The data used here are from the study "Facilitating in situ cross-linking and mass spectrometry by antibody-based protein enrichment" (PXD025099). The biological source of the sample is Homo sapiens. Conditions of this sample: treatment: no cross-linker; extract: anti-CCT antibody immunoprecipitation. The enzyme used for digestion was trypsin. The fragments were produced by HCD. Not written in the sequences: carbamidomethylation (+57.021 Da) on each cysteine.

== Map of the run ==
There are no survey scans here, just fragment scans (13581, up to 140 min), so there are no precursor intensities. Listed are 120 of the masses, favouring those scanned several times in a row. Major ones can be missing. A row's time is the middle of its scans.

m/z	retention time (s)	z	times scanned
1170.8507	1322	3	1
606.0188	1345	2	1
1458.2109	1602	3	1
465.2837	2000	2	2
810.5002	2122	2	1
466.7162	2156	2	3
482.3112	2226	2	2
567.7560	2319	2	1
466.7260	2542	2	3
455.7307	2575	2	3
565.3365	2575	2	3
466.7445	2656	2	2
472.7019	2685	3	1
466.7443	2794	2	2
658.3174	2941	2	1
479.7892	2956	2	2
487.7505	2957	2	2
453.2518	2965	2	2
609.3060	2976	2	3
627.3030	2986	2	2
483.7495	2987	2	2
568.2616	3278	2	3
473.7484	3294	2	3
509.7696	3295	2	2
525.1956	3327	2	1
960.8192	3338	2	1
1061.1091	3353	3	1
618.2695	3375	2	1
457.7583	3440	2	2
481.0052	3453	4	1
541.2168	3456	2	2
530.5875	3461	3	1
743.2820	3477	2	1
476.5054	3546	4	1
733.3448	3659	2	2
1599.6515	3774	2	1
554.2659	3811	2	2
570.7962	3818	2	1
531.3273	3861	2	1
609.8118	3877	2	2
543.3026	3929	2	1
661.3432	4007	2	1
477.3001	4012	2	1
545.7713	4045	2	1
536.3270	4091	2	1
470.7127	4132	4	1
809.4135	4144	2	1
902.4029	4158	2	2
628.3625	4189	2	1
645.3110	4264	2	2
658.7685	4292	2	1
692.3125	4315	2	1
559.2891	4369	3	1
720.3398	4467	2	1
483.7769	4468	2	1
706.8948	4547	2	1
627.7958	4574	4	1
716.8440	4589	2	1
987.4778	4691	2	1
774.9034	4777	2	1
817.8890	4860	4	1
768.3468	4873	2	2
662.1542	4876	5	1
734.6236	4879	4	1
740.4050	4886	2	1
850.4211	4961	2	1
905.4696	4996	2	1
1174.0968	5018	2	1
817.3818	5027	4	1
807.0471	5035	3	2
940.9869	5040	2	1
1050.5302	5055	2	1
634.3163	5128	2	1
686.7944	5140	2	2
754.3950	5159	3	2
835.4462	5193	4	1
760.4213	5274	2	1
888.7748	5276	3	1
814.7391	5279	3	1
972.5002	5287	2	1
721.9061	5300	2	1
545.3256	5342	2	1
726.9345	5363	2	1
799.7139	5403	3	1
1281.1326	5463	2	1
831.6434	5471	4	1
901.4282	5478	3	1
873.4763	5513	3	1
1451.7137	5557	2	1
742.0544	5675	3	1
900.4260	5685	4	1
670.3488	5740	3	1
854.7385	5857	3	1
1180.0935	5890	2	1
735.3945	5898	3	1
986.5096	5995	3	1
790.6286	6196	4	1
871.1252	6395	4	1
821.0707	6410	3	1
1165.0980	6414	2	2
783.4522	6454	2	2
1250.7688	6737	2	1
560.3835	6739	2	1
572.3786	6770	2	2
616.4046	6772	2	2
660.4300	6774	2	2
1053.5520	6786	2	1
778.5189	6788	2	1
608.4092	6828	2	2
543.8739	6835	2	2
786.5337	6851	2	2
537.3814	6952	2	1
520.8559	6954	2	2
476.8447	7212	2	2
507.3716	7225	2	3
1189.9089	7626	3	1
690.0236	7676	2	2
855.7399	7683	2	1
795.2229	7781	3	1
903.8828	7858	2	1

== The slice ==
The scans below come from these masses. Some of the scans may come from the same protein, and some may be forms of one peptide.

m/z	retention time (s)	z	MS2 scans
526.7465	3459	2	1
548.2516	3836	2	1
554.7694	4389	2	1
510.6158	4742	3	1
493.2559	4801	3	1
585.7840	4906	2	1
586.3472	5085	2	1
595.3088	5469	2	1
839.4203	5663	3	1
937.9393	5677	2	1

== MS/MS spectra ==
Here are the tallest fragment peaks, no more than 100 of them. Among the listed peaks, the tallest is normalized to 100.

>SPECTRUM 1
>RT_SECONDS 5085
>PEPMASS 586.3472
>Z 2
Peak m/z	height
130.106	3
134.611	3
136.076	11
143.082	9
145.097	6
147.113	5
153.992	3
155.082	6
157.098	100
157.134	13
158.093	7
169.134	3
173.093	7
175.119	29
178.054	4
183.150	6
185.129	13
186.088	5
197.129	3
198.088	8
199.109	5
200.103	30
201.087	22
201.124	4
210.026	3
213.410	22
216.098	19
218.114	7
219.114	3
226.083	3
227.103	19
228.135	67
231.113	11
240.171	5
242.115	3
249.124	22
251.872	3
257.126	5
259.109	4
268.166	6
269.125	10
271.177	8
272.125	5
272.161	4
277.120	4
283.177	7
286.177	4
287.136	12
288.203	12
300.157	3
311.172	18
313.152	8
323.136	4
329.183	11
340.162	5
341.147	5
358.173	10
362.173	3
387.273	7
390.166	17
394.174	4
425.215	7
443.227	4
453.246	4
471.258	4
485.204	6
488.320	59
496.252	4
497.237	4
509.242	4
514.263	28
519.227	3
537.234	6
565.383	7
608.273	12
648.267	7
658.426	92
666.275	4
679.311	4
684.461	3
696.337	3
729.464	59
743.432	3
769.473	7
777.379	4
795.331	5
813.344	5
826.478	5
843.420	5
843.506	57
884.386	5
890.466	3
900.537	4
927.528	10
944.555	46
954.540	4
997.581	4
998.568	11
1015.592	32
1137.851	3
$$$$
Best match: (carb)-LATNAAVTVLR - good
Source protein: T-complex protein 1 subunit theta (CCT8, P50990)
Annotation:
175.119 → y(1)
288.203 → y(2)
387.273 → y(3)
488.320 → y(4)
658.426 → y(6)
729.464 → y(7)
843.506 → y(8)
944.555 → y(9)
1015.592 → y(10)
157.098 → b(1)
228.135 → b(2)
329.183 → b(3)
443.227 → b(4)
514.263 → b(5)
158.093 → y(1)-NH3
271.177 → y(2)-NH3
826.478 → y(8)-NH3
927.528 → y(9)-NH3
998.568 → y(10)-NH3
311.172 → b(3)-H2O
425.215 → b(4)-H2O
496.252 → b(5)-H2O
497.237 → b(5)-NH3
143.082 → internal-AA
145.097 → internal-AT-CO
155.082 → internal-AT-H2O
173.093 → internal-AT
186.088 → internal-NA
198.088 → internal-TN-H2O
201.124 → internal-VT
216.098 → internal-TN
257.126 → internal-NAA
269.125 → internal-ATN-H2O
272.161 → internal-AVT
287.136 → internal-ATN
358.173 → internal-ATNA

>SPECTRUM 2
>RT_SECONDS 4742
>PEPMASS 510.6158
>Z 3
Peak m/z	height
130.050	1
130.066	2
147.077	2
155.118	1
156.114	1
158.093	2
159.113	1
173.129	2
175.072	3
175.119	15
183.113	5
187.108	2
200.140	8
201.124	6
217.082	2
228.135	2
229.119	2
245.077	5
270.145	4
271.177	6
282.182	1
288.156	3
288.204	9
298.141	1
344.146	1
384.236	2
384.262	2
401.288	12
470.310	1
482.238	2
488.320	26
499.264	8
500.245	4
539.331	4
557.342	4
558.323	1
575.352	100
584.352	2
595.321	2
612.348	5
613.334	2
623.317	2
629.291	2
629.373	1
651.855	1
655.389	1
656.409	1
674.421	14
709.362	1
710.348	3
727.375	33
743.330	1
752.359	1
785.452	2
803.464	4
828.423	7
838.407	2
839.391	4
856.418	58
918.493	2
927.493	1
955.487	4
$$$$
Best match: NLRDIDEVSSLLR - firm
Source protein: T-complex protein 1 subunit theta (CCT8, P50990)
Annotation:
175.119 → y(1)
288.204 → y(2)
401.288 → y(3)
488.320 → y(4)
575.352 → y(5)
674.421 → y(6)
803.464 → y(7)
918.493 → y(8)
651.855 → y(11)++
228.135 → b(2)
384.236 → b(3)
499.264 → b(4)
612.348 → b(5)
727.375 → b(6)
856.418 → b(7)
955.487 → b(8)
158.093 → y(1)-NH3
271.177 → y(2)-NH3
384.262 → y(3)-NH3
470.310 → y(4)-H2O
557.342 → y(5)-H2O
558.323 → y(5)-NH3
656.409 → y(6)-H2O
785.452 → y(7)-H2O
482.238 → b(4)-NH3
595.321 → b(5)-NH3
709.362 → b(6)-H2O
710.348 → b(6)-NH3
838.407 → b(7)-H2O
839.391 → b(7)-NH3
200.140 → a(2)
584.352 → a(5)
828.423 → a(7)
927.493 → a(8)
147.077 → internal-SS-CO
159.113 → internal-VS-CO
173.129 → internal-SL-CO
175.072 → internal-SS
183.113 → internal-SL-H2O
187.108 → internal-VS
201.124 → internal-SL
217.082 → internal-DE-CO
229.119 → internal-DI
245.077 → internal-DE
270.145 → internal-SSL-H2O
288.156 → internal-SSL
344.146 → internal-DID
500.245 → internal-RDID

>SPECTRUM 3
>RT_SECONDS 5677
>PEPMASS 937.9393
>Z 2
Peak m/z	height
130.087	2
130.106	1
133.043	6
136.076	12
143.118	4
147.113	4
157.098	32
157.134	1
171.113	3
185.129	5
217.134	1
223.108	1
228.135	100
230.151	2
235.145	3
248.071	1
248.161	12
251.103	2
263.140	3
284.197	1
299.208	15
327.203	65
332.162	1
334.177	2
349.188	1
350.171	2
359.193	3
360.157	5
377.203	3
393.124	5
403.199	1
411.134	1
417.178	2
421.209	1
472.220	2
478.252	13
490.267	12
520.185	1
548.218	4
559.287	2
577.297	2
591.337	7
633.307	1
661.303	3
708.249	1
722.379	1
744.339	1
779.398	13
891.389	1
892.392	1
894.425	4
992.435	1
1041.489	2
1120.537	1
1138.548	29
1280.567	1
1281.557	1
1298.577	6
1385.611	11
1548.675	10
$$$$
Best match: (carb)-IAVYSCPFDGMITETK - good
Source protein: T-complex protein 1 subunit theta (CCT8, P50990)
Annotation:
147.113 → y(1)
248.161 → y(2)
377.203 → y(3)
478.252 → y(4)
591.337 → y(5)
722.379 → y(6)
779.398 → y(7)
894.425 → y(8)
1041.489 → y(9)
1138.548 → y(10)
1298.577 → y(11)
1385.611 → y(12)
1548.675 → y(13)
157.098 → b(1)
228.135 → b(2)
327.203 → b(3)
490.267 → b(4)
577.297 → b(5)
130.087 → y(1)-NH3
230.151 → y(2)-H2O
359.193 → y(3)-H2O
1120.537 → y(10)-H2O
1280.567 → y(11)-H2O
1281.557 → y(11)-NH3
559.287 → b(5)-H2O
299.208 → a(3)
143.118 → internal-AV-CO
171.113 → internal-AV
223.108 → internal-YS-CO
235.145 → internal-VY-CO
248.071 → internal-SC
251.103 → internal-YS
263.140 → internal-VY
332.162 → internal-VYS-H2O
334.177 → internal-AVY
350.171 → internal-VYS
360.157 → internal-PFD
393.124 → internal-YSC-H2O
403.199 → internal-GMIT
411.134 → internal-YSC
417.178 → internal-PFDG
421.209 → internal-AVYS
520.185 → internal-CPFD
548.218 → internal-PFDGM
661.303 → internal-PFDGMI
133.043 → C(cam) immonium
136.076 → Y immonium

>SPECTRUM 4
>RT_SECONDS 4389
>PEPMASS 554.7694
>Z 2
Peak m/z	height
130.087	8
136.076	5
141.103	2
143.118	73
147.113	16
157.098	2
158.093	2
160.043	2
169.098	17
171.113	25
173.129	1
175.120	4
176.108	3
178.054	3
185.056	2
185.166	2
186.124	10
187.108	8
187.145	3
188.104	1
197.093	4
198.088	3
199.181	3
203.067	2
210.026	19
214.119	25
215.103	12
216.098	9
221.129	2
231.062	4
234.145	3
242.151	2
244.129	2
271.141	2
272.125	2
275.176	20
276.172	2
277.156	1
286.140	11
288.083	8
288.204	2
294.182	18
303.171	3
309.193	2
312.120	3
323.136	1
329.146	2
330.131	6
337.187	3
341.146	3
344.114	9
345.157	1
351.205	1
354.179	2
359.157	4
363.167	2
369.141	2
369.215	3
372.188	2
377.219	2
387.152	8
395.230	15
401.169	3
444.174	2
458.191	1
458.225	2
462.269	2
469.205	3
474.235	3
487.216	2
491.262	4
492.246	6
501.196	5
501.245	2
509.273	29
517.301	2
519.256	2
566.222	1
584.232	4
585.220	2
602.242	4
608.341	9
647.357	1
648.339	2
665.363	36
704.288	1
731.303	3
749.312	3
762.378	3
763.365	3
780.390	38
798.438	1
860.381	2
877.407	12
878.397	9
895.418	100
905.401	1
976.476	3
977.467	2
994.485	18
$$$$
Best match: (carb)-AVDDGVNTFK - good
Source protein: T-complex protein 1 subunit theta (CCT8, P50990)
Annotation:
147.113 → y(1)
294.182 → y(2)
395.230 → y(3)
509.273 → y(4)
608.341 → y(5)
665.363 → y(6)
780.390 → y(7)
895.418 → y(8)
994.485 → y(9)
214.119 → b(2)
329.146 → b(3)
444.174 → b(4)
501.196 → b(5)
130.087 → y(1)-NH3
276.172 → y(2)-H2O
277.156 → y(2)-NH3
377.219 → y(3)-H2O
491.262 → y(4)-H2O
492.246 → y(4)-NH3
647.357 → y(6)-H2O
648.339 → y(6)-NH3
762.378 → y(7)-H2O
763.365 → y(7)-NH3
877.407 → y(8)-H2O
878.397 → y(8)-NH3
976.476 → y(9)-H2O
977.467 → y(9)-NH3
186.124 → a(2)
157.098 → internal-GV
187.108 → internal-VD-CO
188.104 → internal-NT-CO
198.088 → internal-NT-H2O
203.067 → internal-DD-CO
215.103 → internal-VD
216.098 → internal-NT
231.062 → internal-DD
271.141 → internal-GVN
272.125 → internal-DGV
288.083 → internal-DDG
330.131 → internal-VDD
345.157 → internal-NTF-H2O
363.167 → internal-NTF
372.188 → internal-GVNT
387.152 → internal-VDDG

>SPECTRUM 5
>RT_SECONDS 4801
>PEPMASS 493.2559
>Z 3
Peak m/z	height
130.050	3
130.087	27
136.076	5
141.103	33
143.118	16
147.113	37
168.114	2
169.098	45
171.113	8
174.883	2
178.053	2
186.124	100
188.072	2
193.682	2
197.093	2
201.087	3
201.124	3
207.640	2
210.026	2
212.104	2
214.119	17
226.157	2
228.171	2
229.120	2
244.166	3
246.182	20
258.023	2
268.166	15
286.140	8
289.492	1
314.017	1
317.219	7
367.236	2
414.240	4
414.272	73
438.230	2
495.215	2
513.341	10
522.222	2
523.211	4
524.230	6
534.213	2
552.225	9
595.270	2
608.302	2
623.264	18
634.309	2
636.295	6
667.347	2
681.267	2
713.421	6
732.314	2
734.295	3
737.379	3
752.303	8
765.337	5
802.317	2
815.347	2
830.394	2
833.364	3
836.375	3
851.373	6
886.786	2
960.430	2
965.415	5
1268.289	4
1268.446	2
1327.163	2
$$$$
Best match: NVGLDIEAEVPAVK and an aluminium ion in place of three protons (+23.958 Da), position not fixed by the fragments - good
Source protein: T-complex protein 1 subunit theta (CCT8, P50990)
Annotation:
147.113 → y(1)
246.182 → y(2)
317.219 → y(3)
414.272 → y(4)
207.640 → y(4)++
513.341 → y(5)
713.421 → y(7)
214.119 → b(2)
523.211 → b(5)
636.295 → b(6)
765.337 → b(7)
836.375 → b(8)
965.415 → b(9)
130.087 → y(1)-NH3
228.171 → y(2)-H2O
197.093 → b(2)-NH3
186.124 → a(2)
495.215 → a(5)
608.302 → a(6)
141.103 → internal-PA-CO
143.118 → internal-GL-CO
169.098 → internal-PA
171.113 → internal-GL
201.087 → internal-EA
201.124 → internal-EV-CO
229.120 → internal-EV
268.166 → internal-VPA
367.236 → internal-VPAV

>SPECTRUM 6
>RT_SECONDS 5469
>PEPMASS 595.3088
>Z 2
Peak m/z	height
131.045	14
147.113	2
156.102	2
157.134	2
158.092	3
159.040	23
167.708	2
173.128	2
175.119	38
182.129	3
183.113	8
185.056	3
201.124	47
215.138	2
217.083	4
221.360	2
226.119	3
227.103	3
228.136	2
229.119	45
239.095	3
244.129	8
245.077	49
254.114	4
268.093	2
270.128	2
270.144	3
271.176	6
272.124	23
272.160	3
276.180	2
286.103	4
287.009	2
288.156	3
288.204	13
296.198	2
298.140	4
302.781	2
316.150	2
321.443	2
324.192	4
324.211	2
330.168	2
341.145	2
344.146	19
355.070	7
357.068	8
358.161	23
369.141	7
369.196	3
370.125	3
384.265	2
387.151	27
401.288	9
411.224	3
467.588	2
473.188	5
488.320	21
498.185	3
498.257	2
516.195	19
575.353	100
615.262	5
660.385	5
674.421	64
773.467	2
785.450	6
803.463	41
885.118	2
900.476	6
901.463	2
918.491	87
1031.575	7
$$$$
Relative to scan 2, the neutral mass is about 340.22 Da lighter. Shared peaks include scan 2's y(1), y(2), y(3), y(4), y(5), y(6), y(7) and y(8). Moved by the same mass: scan 2's b(4) to 159.040 (b(1) here), b(5) to 272.124 (b(2) here), b(6) to 387.151 (b(3) here), b(7) to 516.195 (b(4) here), b(8) to 615.262 (b(5) here).
Best match: (carb)-DIDEVSSLLR - fair
Source protein: T-complex protein 1 subunit theta (CCT8, P50990), if the peptide is right
Annotation:
175.119 → y(1)
288.204 → y(2)
401.288 → y(3)
488.320 → y(4)
575.353 → y(5)
674.421 → y(6)
803.463 → y(7)
918.491 → y(8)
1031.575 → y(9)
159.040 → b(1)
272.124 → b(2)
387.151 → b(3)
516.195 → b(4)
615.262 → b(5)
158.092 → y(1)-NH3
271.176 → y(2)-NH3
384.265 → y(3)-NH3
785.450 → y(7)-H2O
900.476 → y(8)-H2O
901.463 → y(8)-NH3
254.114 → b(2)-H2O
369.141 → b(3)-H2O
498.185 → b(4)-H2O
131.045 → a(1)
244.129 → a(2)
173.128 → internal-SL-CO
183.113 → internal-SL-H2O
201.124 → internal-SL
217.083 → internal-DE-CO
229.119 → internal-ID
245.077 → internal-DE
270.144 → internal-SSL-H2O
288.156 → internal-SSL
298.140 → internal-EVS-H2O
316.150 → internal-EVS
344.146 → internal-DEV
358.161 → internal-IDE

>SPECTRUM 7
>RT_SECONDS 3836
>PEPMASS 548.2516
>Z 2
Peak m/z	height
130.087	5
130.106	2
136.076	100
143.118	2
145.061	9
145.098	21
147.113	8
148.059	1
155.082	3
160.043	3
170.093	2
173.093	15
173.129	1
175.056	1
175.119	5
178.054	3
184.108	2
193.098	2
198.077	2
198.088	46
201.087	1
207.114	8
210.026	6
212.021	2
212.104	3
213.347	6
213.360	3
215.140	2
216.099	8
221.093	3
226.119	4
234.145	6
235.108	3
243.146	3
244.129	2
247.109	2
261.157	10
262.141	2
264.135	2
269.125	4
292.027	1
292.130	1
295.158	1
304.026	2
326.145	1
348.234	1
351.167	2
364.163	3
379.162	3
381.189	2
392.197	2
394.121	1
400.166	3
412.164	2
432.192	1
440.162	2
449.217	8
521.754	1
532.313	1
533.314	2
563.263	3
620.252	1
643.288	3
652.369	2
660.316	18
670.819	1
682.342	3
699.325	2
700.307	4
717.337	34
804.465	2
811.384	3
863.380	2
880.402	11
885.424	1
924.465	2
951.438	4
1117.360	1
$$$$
Best match: (carb)-TAYGPNGMNK - good
Source protein: T-complex protein 1 subunit theta (CCT8, P50990)
Annotation:
147.113 → y(1)
261.157 → y(2)
392.197 → y(3)
449.217 → y(4)
563.263 → y(5)
660.316 → y(6)
717.337 → y(7)
880.402 → y(8)
951.438 → y(9)
145.061 → b(1)
216.099 → b(2)
379.162 → b(3)
130.087 → y(1)-NH3
243.146 → y(2)-H2O
244.129 → y(2)-NH3
432.192 → y(4)-NH3
643.288 → y(6)-NH3
700.307 → y(7)-NH3
863.380 → y(8)-NH3
198.088 → b(2)-H2O
351.167 → a(3)
155.082 → internal-GP
184.108 → internal-PN-CO
193.098 → internal-YG-CO
207.114 → internal-AY-CO
212.104 → internal-PN
221.093 → internal-YG
235.108 → internal-AY
269.125 → internal-GPN
292.130 → internal-AYG
326.145 → internal-GPNG
400.166 → internal-PNGM
136.076 → Y immonium

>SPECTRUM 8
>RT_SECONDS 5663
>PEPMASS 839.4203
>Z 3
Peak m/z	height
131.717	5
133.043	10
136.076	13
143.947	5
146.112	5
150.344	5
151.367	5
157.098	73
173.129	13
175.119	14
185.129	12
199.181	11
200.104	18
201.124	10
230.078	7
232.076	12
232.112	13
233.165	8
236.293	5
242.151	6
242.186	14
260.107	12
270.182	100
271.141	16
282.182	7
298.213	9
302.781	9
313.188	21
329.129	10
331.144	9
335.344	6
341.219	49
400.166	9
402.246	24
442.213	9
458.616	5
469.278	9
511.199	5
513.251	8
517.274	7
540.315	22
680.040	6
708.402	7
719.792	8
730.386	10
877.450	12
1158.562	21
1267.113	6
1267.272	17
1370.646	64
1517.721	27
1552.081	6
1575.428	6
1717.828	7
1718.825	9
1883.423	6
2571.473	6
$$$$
Best match: (carb)-LIAQACVSIFPDSGHFNVDNIR - good
Source protein: T-complex protein 1 subunit theta (CCT8, P50990)
Annotation:
175.119 → y(1)
402.246 → y(3)
517.274 → y(4)
730.386 → y(6)
877.450 → y(7)
1158.562 → y(10)
1370.646 → y(12)
1517.721 → y(13)
1717.828 → y(15)
157.098 → b(1)
270.182 → b(2)
341.219 → b(3)
469.278 → b(4)
540.315 → b(5)
242.186 → a(2)
173.129 → internal-SI-CO
185.129 → internal-IA
200.104 → internal-AQ
201.124 → internal-SI
230.078 → internal-DN
232.076 → internal-AC
232.112 → internal-CV-CO
260.107 → internal-CV
271.141 → internal-AQA
313.188 → internal-IAQ
331.144 → internal-ACV
133.043 → C(cam) immonium
1718.825 → y(15) 13C

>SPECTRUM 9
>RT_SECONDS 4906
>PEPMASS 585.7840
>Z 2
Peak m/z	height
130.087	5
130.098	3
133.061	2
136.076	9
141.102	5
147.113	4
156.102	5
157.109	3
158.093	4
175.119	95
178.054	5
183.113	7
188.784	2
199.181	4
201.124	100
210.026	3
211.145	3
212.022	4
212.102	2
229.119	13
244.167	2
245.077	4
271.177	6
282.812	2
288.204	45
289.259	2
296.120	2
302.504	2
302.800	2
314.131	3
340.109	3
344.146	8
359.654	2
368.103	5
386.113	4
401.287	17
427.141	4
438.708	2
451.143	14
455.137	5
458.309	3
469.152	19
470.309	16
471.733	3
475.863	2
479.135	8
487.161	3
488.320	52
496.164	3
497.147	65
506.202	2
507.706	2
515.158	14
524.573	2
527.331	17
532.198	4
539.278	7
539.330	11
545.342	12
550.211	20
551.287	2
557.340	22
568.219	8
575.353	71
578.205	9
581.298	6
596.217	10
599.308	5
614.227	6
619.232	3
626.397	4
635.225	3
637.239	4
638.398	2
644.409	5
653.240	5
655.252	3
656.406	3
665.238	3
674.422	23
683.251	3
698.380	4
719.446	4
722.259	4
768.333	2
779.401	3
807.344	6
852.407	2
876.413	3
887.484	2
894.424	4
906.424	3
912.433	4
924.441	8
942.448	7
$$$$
Relative to scan 2, the neutral mass is about 359.27 Da lighter. The peaks in common include that scan's y(1), y(2), y(3), y(4), y(5) and y(6). Moved by the same mass: scan 2's b(7) to 497.147 (b(4) here), b(8) to 596.217 (b(5) here).
Best match: DIDEVSSLLR + an aluminium ion in place of three protons (+23.958 Da) (site open) - good
Source protein: T-complex protein 1 subunit theta (CCT8, P50990)
Annotation:
175.119 → y(1)
288.204 → y(2)
401.287 → y(3)
488.320 → y(4)
575.353 → y(5)
674.422 → y(6)
942.448 → y(8)
471.733 → y(8)++
229.119 → b(2)
344.146 → b(3)
497.147 → b(4)
596.217 → b(5)
683.251 → b(6)
157.109 → y(1)-H2O
158.093 → y(1)-NH3
271.177 → y(2)-NH3
470.309 → y(4)-H2O
557.340 → y(5)-H2O
656.406 → y(6)-H2O
924.441 → y(8)-H2O
479.135 → b(4)-H2O
578.205 → b(5)-H2O
665.238 → b(6)-H2O
201.124 → a(2)
469.152 → a(4)
568.219 → a(5)
655.252 → a(6)
340.109 → internal-E(al)VS
368.103 → internal-DE(al)V
427.141 → internal-E(al)VSS
455.137 → internal-DE(al)VS

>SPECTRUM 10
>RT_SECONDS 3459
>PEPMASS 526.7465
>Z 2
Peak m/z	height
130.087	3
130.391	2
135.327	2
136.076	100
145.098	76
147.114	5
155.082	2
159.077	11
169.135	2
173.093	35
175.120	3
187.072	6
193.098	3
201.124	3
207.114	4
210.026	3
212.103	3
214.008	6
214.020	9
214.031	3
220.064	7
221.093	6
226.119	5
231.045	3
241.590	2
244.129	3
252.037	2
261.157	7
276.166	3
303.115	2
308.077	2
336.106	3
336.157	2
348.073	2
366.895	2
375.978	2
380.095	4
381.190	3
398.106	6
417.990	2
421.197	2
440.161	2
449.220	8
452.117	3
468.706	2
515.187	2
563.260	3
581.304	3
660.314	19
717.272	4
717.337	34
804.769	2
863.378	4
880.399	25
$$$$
Against scan 7, this peptide measures about 43.01 Da lighter. Shared peaks include scan 7's y(1), y(2), y(4), y(5), y(6), y(7) and y(8). Shifted by that mass: scan 7's b(2) to 173.093, b(3) to 336.157.
Best match: TAYGPNGMNK - firm
Source protein: T-complex protein 1 subunit theta (CCT8, P50990)
Annotation:
147.114 → y(1)
261.157 → y(2)
449.220 → y(4)
563.260 → y(5)
660.314 → y(6)
717.337 → y(7)
880.399 → y(8)
173.093 → b(2)
336.157 → b(3)
130.087 → y(1)-NH3
244.129 → y(2)-NH3
863.378 → y(8)-NH3
155.082 → b(2)-H2O
145.098 → a(2)
193.098 → internal-YG-CO
212.103 → internal-PN
221.093 → internal-YG
303.115 → internal-NGM
136.076 → Y immonium

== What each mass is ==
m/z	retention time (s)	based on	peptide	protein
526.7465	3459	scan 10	TAYGPNGMNK	CCT8
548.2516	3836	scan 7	(carb)-TAYGPNGMNK	CCT8
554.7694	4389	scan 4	(carb)-AVDDGVNTFK	CCT8
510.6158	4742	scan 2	NLRDIDEVSSLLR	CCT8
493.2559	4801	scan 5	NVGLDIEAEVPAVK and an aluminium ion in place of three protons (+23.958 Da), position not fixed by the fragments	CCT8
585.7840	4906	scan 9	DIDEVSSLLR with an aluminium ion in place of three protons (+23.958 Da) (unlocalised)	CCT8
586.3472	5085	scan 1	(carb)-LATNAAVTVLR	CCT8
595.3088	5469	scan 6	(carb)-DIDEVSSLLR (uncertain)	CCT8, if the peptide is right
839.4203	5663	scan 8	(carb)-LIAQACVSIFPDSGHFNVDNIR	CCT8
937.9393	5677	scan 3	(carb)-IAVYSCPFDGMITETK	CCT8

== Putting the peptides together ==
- Scans 1, 2, 3, 4, 5, 7, 8, 9 and 10: 8 peptides of T-complex protein 1 subunit theta (CCT8, P50990). These scans cover residues 45-54, 153-165, 182-203, 239-254, 391-400, 477-490 and 510-520 of its 548 residues. Scan 6 may belong here too.